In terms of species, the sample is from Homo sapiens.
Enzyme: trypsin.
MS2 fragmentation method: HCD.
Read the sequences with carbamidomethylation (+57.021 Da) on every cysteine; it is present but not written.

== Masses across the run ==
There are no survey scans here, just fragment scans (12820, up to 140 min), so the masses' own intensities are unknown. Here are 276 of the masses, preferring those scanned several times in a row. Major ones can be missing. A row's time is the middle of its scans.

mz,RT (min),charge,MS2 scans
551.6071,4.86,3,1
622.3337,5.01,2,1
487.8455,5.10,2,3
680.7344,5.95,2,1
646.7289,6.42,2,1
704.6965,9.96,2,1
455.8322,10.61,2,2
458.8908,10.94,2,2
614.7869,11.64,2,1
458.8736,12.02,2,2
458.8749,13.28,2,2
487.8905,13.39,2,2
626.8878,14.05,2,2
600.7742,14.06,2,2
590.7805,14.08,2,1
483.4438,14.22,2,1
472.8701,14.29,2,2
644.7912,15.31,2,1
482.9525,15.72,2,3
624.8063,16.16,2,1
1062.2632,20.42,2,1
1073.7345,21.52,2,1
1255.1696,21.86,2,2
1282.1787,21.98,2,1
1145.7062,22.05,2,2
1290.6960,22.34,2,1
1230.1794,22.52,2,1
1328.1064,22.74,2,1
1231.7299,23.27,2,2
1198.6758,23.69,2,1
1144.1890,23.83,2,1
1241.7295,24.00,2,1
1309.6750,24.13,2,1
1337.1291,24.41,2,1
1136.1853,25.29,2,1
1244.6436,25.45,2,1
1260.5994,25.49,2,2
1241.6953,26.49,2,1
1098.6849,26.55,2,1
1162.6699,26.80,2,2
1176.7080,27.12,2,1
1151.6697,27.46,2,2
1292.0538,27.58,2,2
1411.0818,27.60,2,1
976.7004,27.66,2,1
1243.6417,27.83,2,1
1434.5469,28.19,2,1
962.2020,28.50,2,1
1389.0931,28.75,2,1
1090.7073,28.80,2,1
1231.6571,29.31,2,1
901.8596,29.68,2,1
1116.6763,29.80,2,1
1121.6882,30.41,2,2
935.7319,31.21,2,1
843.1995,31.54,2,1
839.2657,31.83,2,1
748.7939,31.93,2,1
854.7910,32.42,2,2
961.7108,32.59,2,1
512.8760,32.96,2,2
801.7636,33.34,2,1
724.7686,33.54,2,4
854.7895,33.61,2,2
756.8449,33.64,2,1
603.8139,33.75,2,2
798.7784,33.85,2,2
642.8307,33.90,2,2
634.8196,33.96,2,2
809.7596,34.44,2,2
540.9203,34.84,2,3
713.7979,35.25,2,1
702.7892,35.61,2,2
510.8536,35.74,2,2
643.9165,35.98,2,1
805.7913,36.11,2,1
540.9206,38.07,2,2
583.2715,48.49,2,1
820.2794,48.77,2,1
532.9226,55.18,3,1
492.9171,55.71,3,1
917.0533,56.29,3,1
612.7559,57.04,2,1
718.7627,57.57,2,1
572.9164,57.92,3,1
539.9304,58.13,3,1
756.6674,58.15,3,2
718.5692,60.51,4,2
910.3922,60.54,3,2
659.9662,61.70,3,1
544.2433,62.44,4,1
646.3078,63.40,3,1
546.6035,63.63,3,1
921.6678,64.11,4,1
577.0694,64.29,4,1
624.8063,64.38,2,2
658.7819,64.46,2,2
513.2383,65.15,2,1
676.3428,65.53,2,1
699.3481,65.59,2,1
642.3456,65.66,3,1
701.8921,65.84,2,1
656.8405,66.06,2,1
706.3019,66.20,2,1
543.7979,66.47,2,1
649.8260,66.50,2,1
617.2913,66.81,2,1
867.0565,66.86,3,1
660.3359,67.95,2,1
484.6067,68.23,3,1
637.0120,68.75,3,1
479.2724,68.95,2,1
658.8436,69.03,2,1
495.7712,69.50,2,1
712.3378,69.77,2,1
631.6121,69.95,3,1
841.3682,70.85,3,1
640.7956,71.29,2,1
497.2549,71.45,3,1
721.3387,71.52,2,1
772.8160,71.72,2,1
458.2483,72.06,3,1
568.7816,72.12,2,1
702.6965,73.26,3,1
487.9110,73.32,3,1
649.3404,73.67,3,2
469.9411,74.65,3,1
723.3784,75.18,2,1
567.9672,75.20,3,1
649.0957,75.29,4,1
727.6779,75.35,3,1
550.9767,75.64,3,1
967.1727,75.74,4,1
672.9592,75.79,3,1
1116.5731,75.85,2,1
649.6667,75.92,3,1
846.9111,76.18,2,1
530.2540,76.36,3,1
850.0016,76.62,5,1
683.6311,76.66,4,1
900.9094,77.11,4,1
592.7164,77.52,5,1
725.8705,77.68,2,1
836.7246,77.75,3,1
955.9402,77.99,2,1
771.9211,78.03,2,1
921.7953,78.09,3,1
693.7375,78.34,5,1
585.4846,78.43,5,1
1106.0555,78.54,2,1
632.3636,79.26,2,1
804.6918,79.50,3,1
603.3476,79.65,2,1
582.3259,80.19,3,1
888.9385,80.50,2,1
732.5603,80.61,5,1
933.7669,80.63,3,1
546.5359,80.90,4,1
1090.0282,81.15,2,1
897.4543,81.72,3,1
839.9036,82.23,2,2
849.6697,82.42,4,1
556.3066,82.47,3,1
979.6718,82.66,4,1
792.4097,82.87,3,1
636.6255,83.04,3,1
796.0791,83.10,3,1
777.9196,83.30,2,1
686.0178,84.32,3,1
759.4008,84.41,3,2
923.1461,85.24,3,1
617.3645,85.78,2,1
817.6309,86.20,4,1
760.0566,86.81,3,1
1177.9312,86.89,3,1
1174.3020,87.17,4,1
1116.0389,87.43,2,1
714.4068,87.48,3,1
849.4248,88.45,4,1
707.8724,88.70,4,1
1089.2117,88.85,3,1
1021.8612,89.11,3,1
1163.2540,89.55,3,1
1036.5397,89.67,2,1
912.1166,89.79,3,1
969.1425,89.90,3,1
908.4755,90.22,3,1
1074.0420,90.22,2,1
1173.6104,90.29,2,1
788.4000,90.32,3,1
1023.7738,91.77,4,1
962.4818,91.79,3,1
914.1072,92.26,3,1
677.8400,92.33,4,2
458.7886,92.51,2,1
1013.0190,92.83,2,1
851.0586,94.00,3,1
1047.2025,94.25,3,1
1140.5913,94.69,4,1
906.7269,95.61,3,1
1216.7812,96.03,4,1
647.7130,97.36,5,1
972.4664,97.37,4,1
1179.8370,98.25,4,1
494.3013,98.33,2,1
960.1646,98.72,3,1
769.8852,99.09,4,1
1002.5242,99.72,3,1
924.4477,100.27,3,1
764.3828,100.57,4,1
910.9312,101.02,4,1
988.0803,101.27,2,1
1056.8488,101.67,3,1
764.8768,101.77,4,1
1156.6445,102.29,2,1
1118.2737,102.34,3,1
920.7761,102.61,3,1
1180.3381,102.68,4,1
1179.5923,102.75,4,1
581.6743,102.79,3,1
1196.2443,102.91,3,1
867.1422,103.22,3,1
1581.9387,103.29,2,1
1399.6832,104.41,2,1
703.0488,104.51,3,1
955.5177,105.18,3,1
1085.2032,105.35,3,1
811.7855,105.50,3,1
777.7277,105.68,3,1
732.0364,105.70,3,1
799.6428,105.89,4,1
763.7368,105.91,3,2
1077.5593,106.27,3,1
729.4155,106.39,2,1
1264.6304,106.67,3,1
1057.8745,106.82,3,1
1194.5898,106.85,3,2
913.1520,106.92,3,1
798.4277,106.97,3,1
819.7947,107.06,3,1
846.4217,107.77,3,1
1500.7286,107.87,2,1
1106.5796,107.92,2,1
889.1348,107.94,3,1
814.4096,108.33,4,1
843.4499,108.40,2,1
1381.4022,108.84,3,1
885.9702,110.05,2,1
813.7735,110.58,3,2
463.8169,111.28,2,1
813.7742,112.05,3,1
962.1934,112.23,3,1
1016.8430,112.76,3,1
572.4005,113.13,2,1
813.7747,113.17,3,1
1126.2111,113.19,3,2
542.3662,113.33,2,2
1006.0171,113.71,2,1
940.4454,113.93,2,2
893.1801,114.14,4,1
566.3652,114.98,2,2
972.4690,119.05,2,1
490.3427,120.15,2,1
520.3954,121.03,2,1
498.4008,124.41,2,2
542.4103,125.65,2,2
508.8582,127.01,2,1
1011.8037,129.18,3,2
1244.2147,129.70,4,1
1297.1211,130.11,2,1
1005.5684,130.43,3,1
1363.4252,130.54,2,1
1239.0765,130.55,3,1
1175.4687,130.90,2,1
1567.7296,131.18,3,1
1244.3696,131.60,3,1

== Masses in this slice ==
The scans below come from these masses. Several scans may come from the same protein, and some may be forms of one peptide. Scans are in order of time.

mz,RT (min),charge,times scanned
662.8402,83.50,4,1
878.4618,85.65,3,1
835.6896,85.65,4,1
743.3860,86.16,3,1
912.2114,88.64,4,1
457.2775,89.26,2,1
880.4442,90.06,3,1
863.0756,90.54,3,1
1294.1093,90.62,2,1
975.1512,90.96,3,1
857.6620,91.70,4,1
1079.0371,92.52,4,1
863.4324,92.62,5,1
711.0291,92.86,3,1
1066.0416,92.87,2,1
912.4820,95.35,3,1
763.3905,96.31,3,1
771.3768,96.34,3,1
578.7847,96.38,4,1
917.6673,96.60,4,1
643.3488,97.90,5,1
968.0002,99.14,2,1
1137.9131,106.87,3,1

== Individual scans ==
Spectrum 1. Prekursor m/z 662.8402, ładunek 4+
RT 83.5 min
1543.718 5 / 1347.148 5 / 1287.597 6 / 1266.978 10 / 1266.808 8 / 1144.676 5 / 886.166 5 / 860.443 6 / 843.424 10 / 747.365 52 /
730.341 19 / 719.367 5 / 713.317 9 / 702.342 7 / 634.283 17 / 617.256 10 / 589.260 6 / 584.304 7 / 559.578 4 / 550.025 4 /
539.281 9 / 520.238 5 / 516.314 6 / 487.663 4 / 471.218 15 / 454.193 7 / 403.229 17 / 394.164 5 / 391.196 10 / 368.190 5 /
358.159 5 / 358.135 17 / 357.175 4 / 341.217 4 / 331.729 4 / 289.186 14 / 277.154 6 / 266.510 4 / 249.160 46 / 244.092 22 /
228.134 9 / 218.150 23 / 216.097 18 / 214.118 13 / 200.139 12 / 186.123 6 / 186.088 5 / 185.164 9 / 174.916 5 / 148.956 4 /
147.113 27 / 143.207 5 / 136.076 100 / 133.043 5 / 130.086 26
Assignment: YINENLIVNTDELGRDCLINAAK [99%]
Protein: T-complex protein 1 subunit alpha (TCP1, P17987)
Fragment matches:
ion	m/z
y1	147.113
y2	218.150
y3	289.186
y4	403.229
y5	516.314
b2	277.154
b3	391.196
b4	520.238
b5	634.283
b6	747.365
b7	860.443
y1-NH3	130.086
y2-H2O	200.139
b5-NH3	617.256
b6-NH3	730.341
b7-NH3	843.424
a2	249.160
a6	719.367
int. NA	186.088
int. VN-CO	186.123
int. VN	214.118
int. NT	216.097
int. IN	228.134
int. NE	244.092
int. NLI	341.217
int. INE	357.175
int. NEN	358.135
int. DEL	358.159
int. INEN	471.218
immonium C(cam)	133.043
immonium Y	136.076

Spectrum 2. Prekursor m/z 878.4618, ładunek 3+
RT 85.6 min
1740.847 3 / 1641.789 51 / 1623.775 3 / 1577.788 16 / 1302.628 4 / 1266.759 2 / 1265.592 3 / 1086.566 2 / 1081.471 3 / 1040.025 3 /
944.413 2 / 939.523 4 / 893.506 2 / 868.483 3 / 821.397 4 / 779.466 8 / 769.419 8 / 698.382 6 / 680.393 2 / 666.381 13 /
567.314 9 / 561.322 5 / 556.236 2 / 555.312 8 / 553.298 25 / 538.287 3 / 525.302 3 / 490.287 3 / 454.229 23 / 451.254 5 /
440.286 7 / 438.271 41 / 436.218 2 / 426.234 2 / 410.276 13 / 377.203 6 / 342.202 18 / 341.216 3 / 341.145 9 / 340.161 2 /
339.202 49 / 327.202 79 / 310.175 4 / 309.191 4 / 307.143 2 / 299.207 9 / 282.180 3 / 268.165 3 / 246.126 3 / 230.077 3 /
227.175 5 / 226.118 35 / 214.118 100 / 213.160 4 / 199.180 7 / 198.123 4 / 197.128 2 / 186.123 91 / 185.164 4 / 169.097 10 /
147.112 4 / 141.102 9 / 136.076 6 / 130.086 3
Assignment: NVLLDPQLVPGGGASEM(+15.99)AVAHALTEK [99%]
Protein: T-complex protein 1 subunit gamma (CCT3, P49368)
Fragment matches:
ion	m/z
y1	147.112
y3	377.203
y4	490.287
y5	561.322
y6	698.382
y7	769.419
y8	868.483
y9	939.523
y10	1086.566
y12	1302.628
y17	1641.789
y17^2	821.397
y18	1740.847
y21^2	1040.025
b2	214.118
b3	327.202
b4	440.286
b5	555.312
b8	893.506
y1-NH3	130.086
y8-NH3^2	426.234
y17-CH4SO	1577.788
y17-H2O	1623.775
b3-H2O	309.191
b3-NH3	310.175
b5-NH3	538.287
a2	186.123
a3	299.207
int. VL-CO	185.164
int. VP	197.128
int. PQ-CO	198.123
int. LL-CO	199.180
int. VL	213.160
int. PQ	226.118
int. LL	227.175
int. PQL	339.202
int. PGGGA	340.161
int. DPQ	341.145
int. QLV	341.216
int. LLD	342.202
int. PQLV	438.271
int. LDPQ	454.229

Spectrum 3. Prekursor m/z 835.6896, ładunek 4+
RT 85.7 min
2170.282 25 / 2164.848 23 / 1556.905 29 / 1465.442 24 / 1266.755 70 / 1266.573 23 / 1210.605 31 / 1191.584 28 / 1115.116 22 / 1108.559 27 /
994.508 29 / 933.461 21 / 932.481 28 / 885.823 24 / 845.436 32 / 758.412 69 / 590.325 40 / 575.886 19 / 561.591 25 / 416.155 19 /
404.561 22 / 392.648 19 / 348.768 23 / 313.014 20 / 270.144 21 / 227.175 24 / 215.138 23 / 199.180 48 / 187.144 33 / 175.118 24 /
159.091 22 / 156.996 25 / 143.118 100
Assignment: unknown

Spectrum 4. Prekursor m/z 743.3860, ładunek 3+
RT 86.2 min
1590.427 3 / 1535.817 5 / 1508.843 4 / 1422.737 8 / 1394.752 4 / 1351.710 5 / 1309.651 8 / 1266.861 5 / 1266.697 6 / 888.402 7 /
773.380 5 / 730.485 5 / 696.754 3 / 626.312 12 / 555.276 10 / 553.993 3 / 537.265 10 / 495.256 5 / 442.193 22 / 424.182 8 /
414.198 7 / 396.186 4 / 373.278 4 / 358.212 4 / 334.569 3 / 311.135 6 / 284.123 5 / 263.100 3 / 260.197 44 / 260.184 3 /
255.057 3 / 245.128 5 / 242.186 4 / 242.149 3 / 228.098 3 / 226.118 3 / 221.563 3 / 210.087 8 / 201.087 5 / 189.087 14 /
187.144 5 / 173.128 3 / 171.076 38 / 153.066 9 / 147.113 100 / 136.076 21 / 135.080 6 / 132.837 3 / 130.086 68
Assignment: STSPGKYPHPGLADFADNLIK [45%]
Protein: Rho guanine nucleotide exchange factor TIAM2 (TIAM2, Q8IVF5), if the peptide is right
Fragment matches:
ion	m/z
y1	147.113
y2	260.197
y3	373.278
y3^2	187.144
b2	189.087
b11^2	555.276
y1-NH3	130.086
y2-H2O	242.186
b2-H2O	171.076
int. GLA	242.149
int. DF	263.100
int. ADNL	414.198
immonium Y	136.076

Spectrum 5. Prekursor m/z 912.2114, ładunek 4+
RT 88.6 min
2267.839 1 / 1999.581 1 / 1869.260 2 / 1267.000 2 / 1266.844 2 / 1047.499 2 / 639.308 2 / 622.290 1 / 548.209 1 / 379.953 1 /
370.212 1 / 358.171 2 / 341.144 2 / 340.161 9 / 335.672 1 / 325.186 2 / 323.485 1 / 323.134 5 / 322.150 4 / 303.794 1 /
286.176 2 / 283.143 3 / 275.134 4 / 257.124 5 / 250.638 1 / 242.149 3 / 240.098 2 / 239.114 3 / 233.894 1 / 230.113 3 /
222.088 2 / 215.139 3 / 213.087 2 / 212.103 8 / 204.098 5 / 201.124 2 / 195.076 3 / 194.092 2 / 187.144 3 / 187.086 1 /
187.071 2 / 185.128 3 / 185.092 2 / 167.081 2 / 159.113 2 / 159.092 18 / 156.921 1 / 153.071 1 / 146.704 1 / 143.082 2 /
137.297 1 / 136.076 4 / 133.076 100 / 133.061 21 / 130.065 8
Assignment: unknown

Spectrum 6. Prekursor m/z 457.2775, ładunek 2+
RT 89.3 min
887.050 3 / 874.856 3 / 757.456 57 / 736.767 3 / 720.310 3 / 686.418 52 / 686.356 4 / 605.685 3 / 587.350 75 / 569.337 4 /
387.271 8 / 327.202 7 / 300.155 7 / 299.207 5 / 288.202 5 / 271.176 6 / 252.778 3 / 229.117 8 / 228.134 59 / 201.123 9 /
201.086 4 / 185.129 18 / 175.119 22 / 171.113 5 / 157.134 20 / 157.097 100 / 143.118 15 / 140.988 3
Assignment: (+43.01)-LAVEAVLR [90%]
Protein: T-complex protein 1 subunit beta (CCT2, P78371)
Fragment matches:
ion	m/z
y1	175.119
y2	288.202
y3	387.271
y5	587.350
y6	686.418
y7	757.456
b1	157.097
b2	228.134
b3	327.202
y2-NH3	271.176
y5-H2O	569.337
a3	299.207
int. AV-CO	143.118
int. AV	171.113
int. EA	201.086
int. VE-CO	201.123
int. VE	229.117
int. AVE	300.155

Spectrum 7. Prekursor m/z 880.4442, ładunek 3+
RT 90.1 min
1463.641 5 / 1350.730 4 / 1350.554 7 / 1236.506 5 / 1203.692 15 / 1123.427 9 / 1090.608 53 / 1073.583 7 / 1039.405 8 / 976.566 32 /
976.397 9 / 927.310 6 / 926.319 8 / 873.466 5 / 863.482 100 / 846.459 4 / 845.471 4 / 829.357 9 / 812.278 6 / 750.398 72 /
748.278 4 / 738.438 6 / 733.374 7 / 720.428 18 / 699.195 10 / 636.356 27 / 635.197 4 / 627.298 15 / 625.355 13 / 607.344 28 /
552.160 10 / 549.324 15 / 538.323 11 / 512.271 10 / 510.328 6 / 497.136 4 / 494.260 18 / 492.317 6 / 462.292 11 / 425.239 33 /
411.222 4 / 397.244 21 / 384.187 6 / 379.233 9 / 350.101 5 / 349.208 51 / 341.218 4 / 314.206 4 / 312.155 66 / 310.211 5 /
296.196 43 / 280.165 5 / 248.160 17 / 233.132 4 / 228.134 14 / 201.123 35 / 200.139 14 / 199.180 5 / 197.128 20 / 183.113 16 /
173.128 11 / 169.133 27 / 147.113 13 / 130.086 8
Assignment: ISIPVDISDSDM(+15.99)M(+15.99)LNIINSSITTK [99%]
Protein: T-complex protein 1 subunit gamma (CCT3, P49368)
Fragment matches:
ion	m/z
y1	147.113
y2	248.160
y3	349.208
y4	462.292
y5	549.324
y6	636.356
y7	750.398
y8	863.482
y9	976.566
y10	1090.608
y11	1203.692
y12	1350.730
b2	201.123
b3	314.206
b5	510.328
b6	625.355
b7	738.438
y1-NH3	130.086
y7-NH3	733.374
y8-H2O	845.471
y8-NH3	846.459
y10-NH3	1073.583
b2-H2O	183.113
b3-H2O	296.196
b5-H2O	492.317
b6-H2O	607.344
b7-H2O	720.428
a2	173.128
int. PV-CO	169.133
int. PV	197.128
int. LN-CO	200.139
int. LN	228.134
int. IPV	310.211
int. PVD	312.155
int. LNI	341.218
int. SDM(+15.99)	350.101
int. SIPV	397.244
int. IPVD	425.239
int. SDM(+15.99)M(+15.99)	497.136
int. PVDIS	512.271
int. PVDISD	627.298

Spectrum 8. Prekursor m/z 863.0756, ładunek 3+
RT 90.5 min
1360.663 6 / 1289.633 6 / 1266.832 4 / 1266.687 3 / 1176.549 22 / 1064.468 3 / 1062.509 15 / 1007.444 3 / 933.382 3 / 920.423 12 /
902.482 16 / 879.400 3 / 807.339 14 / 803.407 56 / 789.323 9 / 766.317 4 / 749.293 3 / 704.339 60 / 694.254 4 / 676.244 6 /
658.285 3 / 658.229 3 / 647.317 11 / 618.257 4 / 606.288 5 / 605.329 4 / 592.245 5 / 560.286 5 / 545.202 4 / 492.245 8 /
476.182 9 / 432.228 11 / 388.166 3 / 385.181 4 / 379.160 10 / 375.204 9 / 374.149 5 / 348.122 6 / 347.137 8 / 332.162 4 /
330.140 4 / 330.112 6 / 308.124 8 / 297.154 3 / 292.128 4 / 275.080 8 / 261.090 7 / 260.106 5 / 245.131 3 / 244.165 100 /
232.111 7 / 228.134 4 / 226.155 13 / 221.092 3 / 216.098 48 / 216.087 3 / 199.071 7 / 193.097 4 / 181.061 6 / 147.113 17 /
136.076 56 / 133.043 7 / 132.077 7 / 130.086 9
Assignment: SQMESMLISGYALNCVVGSQGMPK [99%]
Protein: T-complex protein 1 subunit alpha (TCP1, P17987)
Fragment matches:
ion	m/z
y1	147.113
y2	244.165
y3	375.204
y4	432.228
y5	560.286
y6	647.317
y7	704.339
y8	803.407
y9	902.482
y10	1062.509
y11	1176.549
y12	1289.633
y13	1360.663
b2	216.098
b3	347.137
b4	476.182
b6	694.254
b7	807.339
b8	920.423
b9	1007.444
b10	1064.468
y1-NH3	130.086
y2-H2O	226.155
b2-NH3	199.071
b3-NH3	330.112
b5-H2O	545.202
b6-H2O	676.244
b7-H2O	789.323
int. GY-CO	193.097
int. GY	221.092
int. LN	228.134
int. QM-CO	232.111
int. ML	245.131
int. QM	260.106
int. ME	261.090
int. NC	275.080
int. GYA	292.128
int. SGY	308.124
int. GSQG	330.140
int. SML	332.162
int. MES	348.122
int. NCV	374.149
int. SGYA	379.160
int. LNC	388.166
immonium C(cam)	133.043
immonium Y	136.076

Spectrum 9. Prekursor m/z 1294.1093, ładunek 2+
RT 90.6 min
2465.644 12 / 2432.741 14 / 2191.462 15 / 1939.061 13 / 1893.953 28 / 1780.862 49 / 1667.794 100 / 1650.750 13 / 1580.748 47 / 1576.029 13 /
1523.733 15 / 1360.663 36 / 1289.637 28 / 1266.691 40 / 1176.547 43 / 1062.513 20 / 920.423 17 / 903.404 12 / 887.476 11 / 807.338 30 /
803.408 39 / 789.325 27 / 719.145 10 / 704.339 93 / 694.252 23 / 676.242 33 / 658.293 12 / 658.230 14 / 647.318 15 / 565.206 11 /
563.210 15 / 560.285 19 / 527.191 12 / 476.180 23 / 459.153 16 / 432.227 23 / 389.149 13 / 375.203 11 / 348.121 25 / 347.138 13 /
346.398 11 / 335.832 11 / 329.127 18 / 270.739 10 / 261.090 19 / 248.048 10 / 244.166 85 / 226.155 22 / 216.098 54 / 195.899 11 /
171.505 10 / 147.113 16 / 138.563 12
The same neutral mass as scan 8, in a different charge state and at about the same time. Recurring here: that scan's y5, y6, y7, y8, y10, y11, y12 and y13.
Assignment: SQMESMLISGYALNCVVGSQGMPK [99%]
Protein: T-complex protein 1 subunit alpha (TCP1, P17987)
Fragment matches:
ion	m/z
y1	147.113
y2	244.166
y3	375.203
y4	432.227
y5	560.285
y6	647.318
y7	704.339
y8	803.408
y10	1062.513
y11	1176.547
y12	1289.637
y13	1360.663
y14	1523.733
y15	1580.748
y16	1667.794
y17	1780.862
y18	1893.953
b2	216.098
b3	347.138
b4	476.180
b5	563.210
b6	694.252
b7	807.338
b8	920.423
y2-H2O	226.155
y16-NH3	1650.750
b3-H2O	329.127
b4-NH3	459.153
b6-H2O	676.242
b7-H2O	789.325
int. ME	261.090
int. MES	348.121
int. QME	389.149

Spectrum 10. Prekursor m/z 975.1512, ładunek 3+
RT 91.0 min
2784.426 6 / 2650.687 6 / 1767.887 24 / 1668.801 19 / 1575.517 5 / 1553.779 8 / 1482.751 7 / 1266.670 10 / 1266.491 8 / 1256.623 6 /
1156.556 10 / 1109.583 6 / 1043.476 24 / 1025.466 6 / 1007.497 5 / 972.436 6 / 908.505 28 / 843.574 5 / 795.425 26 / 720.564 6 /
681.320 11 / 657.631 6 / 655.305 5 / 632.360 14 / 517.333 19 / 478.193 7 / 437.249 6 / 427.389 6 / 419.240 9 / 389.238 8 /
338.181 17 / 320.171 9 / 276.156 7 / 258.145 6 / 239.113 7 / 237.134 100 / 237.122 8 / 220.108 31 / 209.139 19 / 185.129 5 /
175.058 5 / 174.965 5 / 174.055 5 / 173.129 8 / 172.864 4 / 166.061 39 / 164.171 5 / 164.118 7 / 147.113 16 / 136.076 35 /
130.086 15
Assignment: VHTVEDYQAIVDAEW(+31.99)NILYDKLEK [85%]
Protein: T-complex protein 1 subunit eta (CCT7, Q99832)
Fragment matches:
ion	m/z
y1	147.113
y2	276.156
y3	389.238
y4	517.333
y5	632.360
y6	795.425
y7	908.505
y11	1482.751
y12	1553.779
y13	1668.801
y14	1767.887
b2	237.134
b3	338.181
b4	437.249
b6	681.320
b8	972.436
b9	1043.476
b10	1156.556
y1-NH3	130.086
y2-H2O	258.145
b3-H2O	320.171
b4-H2O	419.240
b9-H2O	1025.466
a2	209.139
int. AI	185.129
int. HT	239.113
int. DYQA	478.193
immonium Y	136.076

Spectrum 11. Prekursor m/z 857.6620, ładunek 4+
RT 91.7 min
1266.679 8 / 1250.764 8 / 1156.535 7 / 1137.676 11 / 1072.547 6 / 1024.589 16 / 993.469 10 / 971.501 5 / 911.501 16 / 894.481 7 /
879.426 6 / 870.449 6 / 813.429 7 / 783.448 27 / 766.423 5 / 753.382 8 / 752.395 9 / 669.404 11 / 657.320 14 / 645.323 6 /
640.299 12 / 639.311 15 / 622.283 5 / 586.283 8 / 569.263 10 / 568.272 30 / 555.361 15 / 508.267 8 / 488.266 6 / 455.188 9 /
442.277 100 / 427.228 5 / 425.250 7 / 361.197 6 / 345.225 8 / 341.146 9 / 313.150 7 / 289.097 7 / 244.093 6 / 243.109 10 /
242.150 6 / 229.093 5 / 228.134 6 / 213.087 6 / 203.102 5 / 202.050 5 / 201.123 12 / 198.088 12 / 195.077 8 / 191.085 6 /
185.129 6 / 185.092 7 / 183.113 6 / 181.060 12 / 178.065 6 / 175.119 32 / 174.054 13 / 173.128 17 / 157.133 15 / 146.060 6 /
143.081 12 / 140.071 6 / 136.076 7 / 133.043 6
Assignment: SMLRPEVGTTSQDSALLDQELYNSFHFWR [90%]
Protein: Serine/threonine-protein phosphatase 4 regulatory subunit 1 (PPP4R1, Q8TF05)
Fragment matches:
ion	m/z
y1	175.119
y2	361.197
y3	508.267
y4	645.323
y6	879.426
y7	993.469
y8	1156.535
b4	488.266
b7	813.429
b8	870.449
b9	971.501
b10	1072.547
a2	191.085
immonium Y	136.076

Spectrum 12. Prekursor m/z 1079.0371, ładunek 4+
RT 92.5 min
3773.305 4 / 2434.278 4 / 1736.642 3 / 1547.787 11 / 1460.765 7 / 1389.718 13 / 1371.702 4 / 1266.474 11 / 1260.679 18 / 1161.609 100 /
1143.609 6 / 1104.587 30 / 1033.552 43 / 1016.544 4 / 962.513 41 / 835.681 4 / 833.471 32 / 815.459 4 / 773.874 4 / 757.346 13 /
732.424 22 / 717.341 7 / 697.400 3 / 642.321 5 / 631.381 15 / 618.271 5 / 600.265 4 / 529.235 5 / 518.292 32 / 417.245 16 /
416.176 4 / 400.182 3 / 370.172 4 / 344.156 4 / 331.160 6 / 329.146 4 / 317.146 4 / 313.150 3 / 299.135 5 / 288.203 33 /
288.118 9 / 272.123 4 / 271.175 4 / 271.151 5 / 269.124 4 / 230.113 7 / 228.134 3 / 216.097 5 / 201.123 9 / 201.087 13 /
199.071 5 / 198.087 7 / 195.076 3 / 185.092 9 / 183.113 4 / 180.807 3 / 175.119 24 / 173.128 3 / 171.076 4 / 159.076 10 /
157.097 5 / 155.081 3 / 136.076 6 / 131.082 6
Assignment: NREELDKYWSQQIEESTTVVTTQSAEVGAAETTLTELR [95%]
Protein: Keratin, type I cytoskeletal 18 (KRT18, P05783) (or a close relative)
Fragment matches:
ion	m/z
y1	175.119
y2	288.203
y3	417.245
y4	518.292
y5	631.381
y6	732.424
y7	833.471
y8	962.513
y9	1033.552
y10	1104.587
y11	1161.609
y12	1260.679
y13	1389.718
y14	1460.765
y15	1547.787
b2	271.151
b4	529.235
b5	642.321
b6	757.346
y2-NH3	271.175
y7-H2O	815.459
y11-H2O	1143.609
y13-H2O	1371.702
b5-NH3^2	313.150
b6-H2O^2	370.172
int. SA-CO	131.082
int. VG	157.097
int. SA	159.076
int. TV-CO	173.128
int. TV-H2O	183.113
int. SQ-H2O	198.087
int. AE	201.087
int. TV	201.123
int. SQ	216.097
int. VGA	228.134
int. TQ	230.113
int. AAE	272.123
int. SAE	288.118
int. TQS-H2O	299.135
int. TQS	317.146
int. GAAE	329.146
int. TTQ	331.160
int. SQQ	344.156
int. QSAE	416.176
immonium Y	136.076

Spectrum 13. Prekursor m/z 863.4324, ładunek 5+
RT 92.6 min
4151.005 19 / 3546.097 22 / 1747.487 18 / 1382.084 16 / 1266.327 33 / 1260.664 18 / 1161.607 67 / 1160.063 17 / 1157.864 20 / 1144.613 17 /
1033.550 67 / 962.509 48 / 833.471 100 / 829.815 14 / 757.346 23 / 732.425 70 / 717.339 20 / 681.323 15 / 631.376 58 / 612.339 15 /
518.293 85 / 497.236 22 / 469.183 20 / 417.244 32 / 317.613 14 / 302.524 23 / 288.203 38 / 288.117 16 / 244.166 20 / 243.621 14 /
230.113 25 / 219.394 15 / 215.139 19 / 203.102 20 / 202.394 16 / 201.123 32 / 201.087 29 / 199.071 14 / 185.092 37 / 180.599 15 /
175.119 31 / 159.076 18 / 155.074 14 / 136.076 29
The same neutral mass as scan 12, at another charge and at about the same time. Recurring here: that scan's y3, y4, y5, y6, y7, y8, y9 and y11.
Assignment: NREELDKYWSQQIEESTTVVTTQSAEVGAAETTLTELR [90%]
Protein: Keratin, type I cytoskeletal 18 (KRT18, P05783) (or a close relative)
Fragment matches:
ion	m/z
y1	175.119
y2	288.203
y3	417.244
y4	518.293
y5	631.376
y6	732.425
y7	833.471
y8	962.509
y9	1033.550
y11	1161.607
b6	757.346
int. SA	159.076
int. TT-H2O	185.092
int. AE	201.087
int. TV	201.123
int. TT	203.102
int. TL	215.139
int. TQ	230.113
int. SAE	288.117
immonium Y	136.076

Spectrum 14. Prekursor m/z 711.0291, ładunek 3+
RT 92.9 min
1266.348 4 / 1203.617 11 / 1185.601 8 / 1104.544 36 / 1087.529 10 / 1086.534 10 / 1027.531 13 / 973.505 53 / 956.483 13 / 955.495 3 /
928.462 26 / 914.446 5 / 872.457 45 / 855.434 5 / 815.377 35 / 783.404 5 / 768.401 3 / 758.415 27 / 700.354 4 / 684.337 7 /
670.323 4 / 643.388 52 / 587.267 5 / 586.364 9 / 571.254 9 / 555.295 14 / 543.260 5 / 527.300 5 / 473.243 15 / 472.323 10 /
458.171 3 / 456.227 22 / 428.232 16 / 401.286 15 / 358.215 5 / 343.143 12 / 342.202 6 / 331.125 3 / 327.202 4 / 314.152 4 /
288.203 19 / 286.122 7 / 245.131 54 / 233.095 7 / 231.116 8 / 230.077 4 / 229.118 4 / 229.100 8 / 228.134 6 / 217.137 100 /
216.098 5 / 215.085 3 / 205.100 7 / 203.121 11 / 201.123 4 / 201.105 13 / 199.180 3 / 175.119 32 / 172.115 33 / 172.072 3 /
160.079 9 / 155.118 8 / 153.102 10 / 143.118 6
Assignment: MLLDPMGGIVMTNDGNAILR [99%]
Protein: T-complex protein 1 subunit gamma (CCT3, P49368)
Fragment matches:
ion	m/z
y1	175.119
y2	288.203
y3	401.286
y4	472.323
y5	586.364
y6	643.388
y7	758.415
y8	872.457
y9	973.505
y10	1104.544
y11	1203.617
b2	245.131
b3	358.215
b4	473.243
b8	815.377
b9	928.462
b10	1027.531
y8-NH3	855.434
y9-H2O	955.495
y9-NH3	956.483
y10-H2O	1086.534
y11-H2O	1185.601
a2	217.137
int. GN	172.072
int. PM-CO	201.105
int. LD-CO	201.123
int. VM-CO	203.121
int. MT-CO	205.100
int. MT-H2O	215.085
int. TN	216.098
int. GGI	228.134
int. PM	229.100
int. LD	229.118
int. ND	230.077
int. VM	231.116
int. MT	233.095
int. PMG	286.122
int. GGIV	327.202
int. TND	331.125
int. LLD	342.202
int. PMGG	343.143
int. PMGGI	456.227
int. PMGGIV	555.295
y10-H2O 13C	1087.529

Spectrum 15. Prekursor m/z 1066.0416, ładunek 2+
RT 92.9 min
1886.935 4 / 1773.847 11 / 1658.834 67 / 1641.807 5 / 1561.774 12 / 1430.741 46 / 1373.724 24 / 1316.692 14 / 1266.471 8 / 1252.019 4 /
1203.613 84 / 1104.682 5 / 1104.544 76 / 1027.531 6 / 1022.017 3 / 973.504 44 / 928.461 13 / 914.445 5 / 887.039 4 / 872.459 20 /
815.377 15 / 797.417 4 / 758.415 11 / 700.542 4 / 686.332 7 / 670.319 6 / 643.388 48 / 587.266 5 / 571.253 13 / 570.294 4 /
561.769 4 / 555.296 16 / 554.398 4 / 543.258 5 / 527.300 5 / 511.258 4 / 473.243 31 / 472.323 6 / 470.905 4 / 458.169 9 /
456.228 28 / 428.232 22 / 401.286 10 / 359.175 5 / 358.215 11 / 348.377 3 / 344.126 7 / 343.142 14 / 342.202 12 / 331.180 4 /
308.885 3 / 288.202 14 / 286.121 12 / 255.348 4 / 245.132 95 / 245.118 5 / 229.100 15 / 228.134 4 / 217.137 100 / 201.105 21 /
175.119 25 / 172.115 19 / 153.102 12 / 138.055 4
Same neutral mass as scan 14, in a different charge state and at about the same time. Shared peaks include scan 14's y3, y4, y6, y7, y8, y9, y10 and y11.
Assignment: MLLDPMGGIVMTNDGNAILR [99%]
Protein: T-complex protein 1 subunit gamma (CCT3, P49368)
Fragment matches:
ion	m/z
y1	175.119
y2	288.202
y3	401.286
y4	472.323
y6	643.388
y7	758.415
y8	872.459
y9	973.504
y10	1104.544
y11	1203.613
y12	1316.692
y13	1373.724
y14	1430.741
y15	1561.774
y16	1658.834
y17	1773.847
y18	1886.935
b2	245.132
b3	358.215
b4	473.243
b5	570.294
b8	815.377
b9	928.461
b10	1027.531
y16-NH3	1641.807
a2	217.137
int. PM-CO	201.105
int. GGI	228.134
int. PM	229.100
int. PMG	286.121
int. LLD	342.202
int. PMGG	343.142
int. DPM	344.126
int. MGGI	359.175
int. PMGGI	456.228
int. PMGGIV	555.296

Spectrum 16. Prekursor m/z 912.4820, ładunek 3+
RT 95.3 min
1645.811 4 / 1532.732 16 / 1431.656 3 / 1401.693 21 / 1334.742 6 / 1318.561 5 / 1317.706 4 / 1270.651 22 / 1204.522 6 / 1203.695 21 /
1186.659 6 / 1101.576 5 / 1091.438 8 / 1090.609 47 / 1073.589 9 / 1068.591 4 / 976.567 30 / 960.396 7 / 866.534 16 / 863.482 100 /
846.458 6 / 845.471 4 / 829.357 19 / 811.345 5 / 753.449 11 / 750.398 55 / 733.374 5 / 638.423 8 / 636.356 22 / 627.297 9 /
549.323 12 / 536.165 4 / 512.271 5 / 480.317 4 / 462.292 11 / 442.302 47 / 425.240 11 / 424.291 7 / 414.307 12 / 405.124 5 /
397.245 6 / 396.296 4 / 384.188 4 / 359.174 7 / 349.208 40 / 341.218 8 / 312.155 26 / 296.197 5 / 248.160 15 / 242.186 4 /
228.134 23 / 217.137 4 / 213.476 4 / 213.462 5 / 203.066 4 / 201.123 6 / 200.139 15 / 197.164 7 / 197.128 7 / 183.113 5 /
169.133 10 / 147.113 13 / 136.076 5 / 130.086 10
Compared with scan 7, the neutral mass is about 96.11 Da heavier. The peaks in common include scan 7's y4, y5, y6, y7, y8, y9, y10 and y11.
Assignment: KISIPVDISDSDMMLNIINSSITTK [99%]
Protein: T-complex protein 1 subunit gamma (CCT3, P49368)
Fragment matches:
ion	m/z
y1	147.113
y2	248.160
y3	349.208
y4	462.292
y5	549.323
y6	636.356
y7	750.398
y8	863.482
y9	976.567
y10	1090.609
y11	1203.695
y12	1334.742
b2	242.186
b4	442.302
b6	638.423
b7	753.449
b8	866.534
b10	1068.591
b12	1270.651
b13	1401.693
b14	1532.732
b15	1645.811
y1-NH3	130.086
y7-NH3	733.374
y8-H2O	845.471
y8-NH3	846.458
y10-NH3	1073.589
y11-NH3	1186.659
y12-NH3	1317.706
b4-H2O	424.291
a4	414.307
int. PV-CO	169.133
int. IS-H2O	183.113
int. PV	197.128
int. LN-CO	200.139
int. IS	201.123
int. SD	203.066
int. LN	228.134
int. PVD	312.155
int. LNI	341.218
int. MLN	359.174
int. SIPV	397.245
int. SDSD	405.124
int. IPVD	425.240
int. PVDIS	512.271
int. PVDISD	627.297

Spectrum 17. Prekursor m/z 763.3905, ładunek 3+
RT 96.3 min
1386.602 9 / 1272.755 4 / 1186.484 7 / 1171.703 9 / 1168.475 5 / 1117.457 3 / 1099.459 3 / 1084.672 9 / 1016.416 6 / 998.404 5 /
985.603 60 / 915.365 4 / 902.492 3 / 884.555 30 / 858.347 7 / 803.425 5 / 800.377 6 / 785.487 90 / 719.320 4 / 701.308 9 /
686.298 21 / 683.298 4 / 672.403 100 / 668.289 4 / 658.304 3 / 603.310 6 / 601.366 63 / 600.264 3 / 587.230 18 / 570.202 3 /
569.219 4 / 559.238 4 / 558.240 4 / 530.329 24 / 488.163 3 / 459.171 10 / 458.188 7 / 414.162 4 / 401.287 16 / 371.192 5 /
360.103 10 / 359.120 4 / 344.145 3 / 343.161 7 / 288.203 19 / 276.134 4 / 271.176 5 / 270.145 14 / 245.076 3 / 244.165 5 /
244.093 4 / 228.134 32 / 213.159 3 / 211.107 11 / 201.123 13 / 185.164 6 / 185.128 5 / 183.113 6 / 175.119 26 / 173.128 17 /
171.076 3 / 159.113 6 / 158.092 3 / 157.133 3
Assignment: VQDDEVGDGTTSVTVLAAELLR [99%]
Protein: T-complex protein 1 subunit beta (CCT2, P78371)
Fragment matches:
ion	m/z
y1	175.119
y2	288.203
y3	401.287
y4	530.329
y5	601.366
y6	672.403
y7	785.487
y8	884.555
y9	985.603
y10	1084.672
y11	1171.703
y12	1272.755
b2	228.134
b3	343.161
b4	458.188
b5	587.230
b6	686.298
b8	858.347
b9	915.365
b10	1016.416
b11	1117.457
y1-NH3	158.092
y2-NH3	271.176
b2-NH3	211.107
b5-H2O	569.219
b5-NH3	570.202
b6-H2O	668.289
b10-H2O	998.404
b11-H2O	1099.459
b12-H2O	1186.484
b14-H2O	1386.602
a5	559.238
a6	658.304
int. LA-CO	157.133
int. VT-CO	173.128
int. VT-H2O	183.113
int. LA	185.128
int. VL-CO	185.164
int. VT	201.123
int. VL	213.159
int. QD	244.093
int. DE	245.076
int. DEV	344.145
int. QDD	359.120
int. DDE	360.103
int. DDEV	459.171
int. QDDE	488.163

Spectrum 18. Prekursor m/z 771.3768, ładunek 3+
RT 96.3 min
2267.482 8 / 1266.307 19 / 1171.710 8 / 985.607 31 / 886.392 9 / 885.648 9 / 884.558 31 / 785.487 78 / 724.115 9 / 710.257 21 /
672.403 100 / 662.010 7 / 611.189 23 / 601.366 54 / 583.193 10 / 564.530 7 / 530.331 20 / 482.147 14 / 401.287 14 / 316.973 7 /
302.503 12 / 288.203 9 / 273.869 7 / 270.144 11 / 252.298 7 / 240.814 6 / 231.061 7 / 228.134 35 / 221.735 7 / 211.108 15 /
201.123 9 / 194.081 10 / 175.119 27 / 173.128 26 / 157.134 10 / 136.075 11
Compared with scan 17, this peptide measures about 23.96 Da heavier. The peaks in common include that scan's y3, y4, y5, y6, y7, y8, y9 and y11. Moved by the same mass: scan 17's b4 to 482.147, b5 to 611.189, b6 to 710.257.
Assignment: VQDDEVGDGTTSVTVLAAELLR with an aluminium ion in place of three protons (+23.958 Da) (unlocalised) [90%]
Protein: T-complex protein 1 subunit beta (CCT2, P78371)
Fragment matches:
ion	m/z
y1	175.119
y2	288.203
y3	401.287
y4	530.331
y5	601.366
y6	672.403
y7	785.487
y8	884.558
y9	985.607
y11	1171.710
b2	228.134
b4	482.147
b5	611.189
b6	710.257
b2-NH3	211.108
a5	583.193
int. VT-CO	173.128
int. VT	201.123

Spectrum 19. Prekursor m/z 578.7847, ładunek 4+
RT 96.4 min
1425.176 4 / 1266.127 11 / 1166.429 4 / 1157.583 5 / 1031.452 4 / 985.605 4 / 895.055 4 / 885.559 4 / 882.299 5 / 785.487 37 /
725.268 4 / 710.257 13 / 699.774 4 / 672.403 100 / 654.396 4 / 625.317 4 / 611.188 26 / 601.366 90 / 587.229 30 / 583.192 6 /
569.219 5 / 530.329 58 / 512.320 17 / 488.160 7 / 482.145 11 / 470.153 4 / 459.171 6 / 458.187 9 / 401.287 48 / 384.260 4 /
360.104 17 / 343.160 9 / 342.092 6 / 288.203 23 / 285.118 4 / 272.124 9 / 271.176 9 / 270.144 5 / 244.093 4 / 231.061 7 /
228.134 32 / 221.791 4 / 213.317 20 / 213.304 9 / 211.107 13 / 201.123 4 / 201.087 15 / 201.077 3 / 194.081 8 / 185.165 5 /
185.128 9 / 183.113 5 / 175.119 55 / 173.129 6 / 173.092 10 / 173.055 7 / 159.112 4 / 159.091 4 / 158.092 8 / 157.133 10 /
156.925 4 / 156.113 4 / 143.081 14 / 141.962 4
The same neutral mass as scan 18, at another charge and at about the same time. A modification may sit on another residue here, which would move the fragments between the two sites. The peaks in common include that scan's y1, y2, y3, y4, y5, y6, y7 and y9.
Assignment: VQDDEVGDGTTSVTVLAAELLR with an aluminium ion in place of three protons (+23.958 Da) (unlocalised) [90%]
Protein: T-complex protein 1 subunit beta (CCT2, P78371)
Fragment matches:
ion	m/z
y1	175.119
y2	288.203
y3	401.287
y4	530.329
y5	601.366
y6	672.403
y7	785.487
y9	985.605
b2	228.134
b3	343.160
b4	482.145
b5	611.188
b6	710.257
b8	882.299
y1-NH3	158.092
y2-NH3	271.176
y3-NH3	384.260
y4-H2O	512.320
y6-H2O	654.396
b2-NH3	211.107
a5	583.192
int. AA	143.081
int. LA-CO	157.133
int. GD	173.055
int. AE-CO	173.092
int. VT-CO	173.129
int. VT-H2O	183.113
int. LA	185.128
int. AE	201.087
int. VT	201.123
int. QD	244.093
int. VGD	272.124

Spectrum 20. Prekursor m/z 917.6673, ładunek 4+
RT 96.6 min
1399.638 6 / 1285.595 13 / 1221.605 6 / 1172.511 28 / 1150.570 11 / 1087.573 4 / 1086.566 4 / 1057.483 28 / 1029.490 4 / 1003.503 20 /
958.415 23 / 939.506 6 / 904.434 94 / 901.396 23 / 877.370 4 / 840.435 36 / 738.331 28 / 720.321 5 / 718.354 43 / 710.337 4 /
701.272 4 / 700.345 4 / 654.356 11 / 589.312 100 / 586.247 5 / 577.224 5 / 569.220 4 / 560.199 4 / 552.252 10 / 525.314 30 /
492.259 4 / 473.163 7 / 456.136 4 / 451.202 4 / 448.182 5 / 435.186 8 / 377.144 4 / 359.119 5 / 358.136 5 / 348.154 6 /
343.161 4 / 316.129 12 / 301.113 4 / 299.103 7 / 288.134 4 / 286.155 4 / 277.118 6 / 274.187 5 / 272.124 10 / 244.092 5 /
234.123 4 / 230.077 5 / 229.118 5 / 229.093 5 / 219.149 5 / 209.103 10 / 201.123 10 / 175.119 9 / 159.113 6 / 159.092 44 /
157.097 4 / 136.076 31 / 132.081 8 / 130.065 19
Assignment: HAQGGTWYGVDINNEDIADNFEAFVWEPAM(+15.99)VR [99%]
Protein: T-complex protein 1 subunit eta (CCT7, Q99832)
Fragment matches:
ion	m/z
y1	175.119
y2	274.187
y4	492.259
y5	589.312
y6	718.354
y7	904.434
y8	1003.503
y9	1150.570
y10	1221.605
b2	209.103
b5	451.202
b6	552.252
b7	738.331
b8	901.396
b9	958.415
b10	1057.483
b11	1172.511
b12	1285.595
b13	1399.638
y5-CH4SO	525.314
y6-CH4SO	654.356
y6-H2O	700.345
y7-CH4SO	840.435
y8-CH4SO	939.506
y9-CH4SO	1086.566
b7-H2O	720.321
a7	710.337
a10	1029.490
int. GV	157.097
int. DI-CO	201.123
int. NN	229.093
int. DI	229.118
int. DN	230.077
int. NE	244.092
int. GVD	272.124
int. FE	277.118
int. VW	286.155
int. TW	288.134
int. ADN	301.113
int. WE	316.129
int. DIN	343.161
int. FEA	348.154
int. NNE	358.136
int. NED	359.119
int. DNF	377.144
int. YGVD	435.186
int. ADNF	448.182
int. NNED	473.163
immonium Y	136.076
immonium W	159.092
y9-CH4SO 13C	1087.573

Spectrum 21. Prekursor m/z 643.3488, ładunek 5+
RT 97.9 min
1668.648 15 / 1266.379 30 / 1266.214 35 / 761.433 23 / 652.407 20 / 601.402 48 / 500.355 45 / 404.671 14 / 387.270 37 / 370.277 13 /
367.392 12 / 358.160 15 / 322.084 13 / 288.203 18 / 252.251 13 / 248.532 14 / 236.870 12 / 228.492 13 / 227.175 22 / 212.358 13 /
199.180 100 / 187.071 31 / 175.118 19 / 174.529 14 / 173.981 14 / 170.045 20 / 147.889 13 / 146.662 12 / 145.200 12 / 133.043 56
Assignment: LIEEVMIGEDKLIHFSGVALGEACTIVLR [90%]
Protein: T-complex protein 1 subunit beta (CCT2, P78371)
Fragment matches:
ion	m/z
y1	175.118
y2	288.203
y3	387.270
y4	500.355
y5	601.402
y6	761.433
b2	227.175
a2	199.180
int. GE	187.071
int. EEV	358.160
immonium C(cam)	133.043

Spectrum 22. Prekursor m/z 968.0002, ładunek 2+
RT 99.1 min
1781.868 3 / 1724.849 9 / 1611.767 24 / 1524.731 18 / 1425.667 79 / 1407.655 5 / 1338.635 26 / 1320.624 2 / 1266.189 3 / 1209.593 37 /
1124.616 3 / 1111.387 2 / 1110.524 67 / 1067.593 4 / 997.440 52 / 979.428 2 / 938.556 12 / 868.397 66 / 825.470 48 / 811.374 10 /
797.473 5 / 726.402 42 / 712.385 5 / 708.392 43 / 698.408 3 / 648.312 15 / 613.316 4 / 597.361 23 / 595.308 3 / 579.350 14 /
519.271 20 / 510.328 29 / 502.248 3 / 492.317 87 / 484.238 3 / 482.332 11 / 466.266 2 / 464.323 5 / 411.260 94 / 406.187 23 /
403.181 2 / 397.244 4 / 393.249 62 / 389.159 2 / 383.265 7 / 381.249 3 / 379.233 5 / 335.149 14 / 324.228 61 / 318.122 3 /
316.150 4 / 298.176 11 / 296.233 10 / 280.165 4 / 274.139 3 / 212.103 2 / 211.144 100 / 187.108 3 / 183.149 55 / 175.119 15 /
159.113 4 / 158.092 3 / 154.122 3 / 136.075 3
Assignment: LPLSYLQTQDTDAASRR [90%]
Protein: Putative uncharacterized protein SNHG28 (SNHG28, P0DPA3)
Fragment matches:
ion	m/z
y1	175.119
y13	1524.731
y14	1611.767
y15	1724.849
b2	211.144
b3	324.228
b4	411.260
y1-NH3	158.092
b4-H2O	393.249
a2	183.149
a3	296.233
a4	383.265
int. PLS-H2O	280.165
int. PLS	298.176
immonium Y	136.075

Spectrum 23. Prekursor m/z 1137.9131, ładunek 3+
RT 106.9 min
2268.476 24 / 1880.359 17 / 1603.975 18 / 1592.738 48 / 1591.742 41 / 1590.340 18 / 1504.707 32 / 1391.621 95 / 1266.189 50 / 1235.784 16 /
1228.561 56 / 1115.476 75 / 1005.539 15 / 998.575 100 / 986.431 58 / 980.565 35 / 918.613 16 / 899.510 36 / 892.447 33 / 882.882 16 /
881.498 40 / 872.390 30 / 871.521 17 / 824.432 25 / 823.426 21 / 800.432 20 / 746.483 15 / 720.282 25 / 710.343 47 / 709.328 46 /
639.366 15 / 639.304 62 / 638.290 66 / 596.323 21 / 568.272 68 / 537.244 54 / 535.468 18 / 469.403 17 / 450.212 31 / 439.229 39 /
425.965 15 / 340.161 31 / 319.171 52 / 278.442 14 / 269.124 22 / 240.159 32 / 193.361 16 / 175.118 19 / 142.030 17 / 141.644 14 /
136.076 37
Assignment: RVLESKSVVPGGGAVEAALSIYLENYATSMGSR [90%]
Protein: T-complex protein 1 subunit alpha (TCP1, P17987)
Fragment matches:
ion	m/z
y1	175.118
y3	319.171
y4	450.212
y5	537.244
y5^2	269.124
y6	638.290
y7	709.328
y8	872.390
y9	986.431
y10	1115.476
y11	1228.561
y12	1391.621
y13	1504.707
y14	1591.742
int. PGGGA	340.161
int. PGGGAV	439.229
immonium Y	136.076
y14 13C	1592.738

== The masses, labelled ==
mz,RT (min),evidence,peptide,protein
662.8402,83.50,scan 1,YINENLIVNTDELGRDCLINAAK,TCP1
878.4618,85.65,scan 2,NVLLDPQLVPGGGASEM(+15.99)AVAHALTEK,CCT3
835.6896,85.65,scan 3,no label,-
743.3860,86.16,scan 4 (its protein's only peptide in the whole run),STSPGKYPHPGLADFADNLIK (only a guess),"TIAM2, if the peptide is right (rests on one peptide)"
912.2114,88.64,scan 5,no label,-
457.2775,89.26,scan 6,(+43.01)-LAVEAVLR,CCT2
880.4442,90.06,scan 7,ISIPVDISDSDM(+15.99)M(+15.99)LNIINSSITTK,CCT3
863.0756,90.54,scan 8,SQMESMLISGYALNCVVGSQGMPK,TCP1
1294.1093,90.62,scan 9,SQMESMLISGYALNCVVGSQGMPK,TCP1
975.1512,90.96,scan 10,VHTVEDYQAIVDAEW(+31.99)NILYDKLEK,CCT7
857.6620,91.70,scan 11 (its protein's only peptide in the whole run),SMLRPEVGTTSQDSALLDQELYNSFHFWR,PPP4R1 (rests on one peptide)
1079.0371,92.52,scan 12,NREELDKYWSQQIEESTTVVTTQSAEVGAAETTLTELR,KRT18 (or a close relative)
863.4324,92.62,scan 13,NREELDKYWSQQIEESTTVVTTQSAEVGAAETTLTELR,KRT18 (or a close relative)
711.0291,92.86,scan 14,MLLDPMGGIVMTNDGNAILR,CCT3
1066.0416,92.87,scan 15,MLLDPMGGIVMTNDGNAILR,CCT3
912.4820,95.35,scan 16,KISIPVDISDSDMMLNIINSSITTK,CCT3
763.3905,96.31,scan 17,VQDDEVGDGTTSVTVLAAELLR,CCT2
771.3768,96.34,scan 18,VQDDEVGDGTTSVTVLAAELLR with an aluminium ion in place of three protons (+23.958 Da) (unlocalised),CCT2
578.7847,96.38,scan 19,VQDDEVGDGTTSVTVLAAELLR with an aluminium ion in place of three protons (+23.958 Da); the site is not settled,CCT2
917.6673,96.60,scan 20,HAQGGTWYGVDINNEDIADNFEAFVWEPAM(+15.99)VR,CCT7
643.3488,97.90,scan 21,LIEEVMIGEDKLIHFSGVALGEACTIVLR,CCT2
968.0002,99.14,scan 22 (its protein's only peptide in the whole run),LPLSYLQTQDTDAASRR,SNHG28 (rests on one peptide)
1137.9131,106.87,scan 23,RVLESKSVVPGGGAVEAALSIYLENYATSMGSR,TCP1

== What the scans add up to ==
- Scans 1, 8, 9 and 23: 3 peptides of T-complex protein 1 subunit alpha (TCP1, P17987). These scans cover residues 131-153, 204-227 and 401-433 of its 556 residues.
- Scans 2, 7, 14, 15 and 16: 4 peptides of T-complex protein 1 subunit gamma (CCT3, P49368). These scans cover residues 49-68, 139-163 and 400-425 of its 545 residues.
- Scans 6, 17, 18, 19 and 21: 3 peptides of T-complex protein 1 subunit beta (CCT2, P78371). These scans cover residues 90-111, 182-189 and 348-376 of its 535 residues.
- Scans 10 and 20: 2 peptides of T-complex protein 1 subunit eta (CCT7, Q99832). These scans cover residues 257-280 and 468-499 of its 543 residues.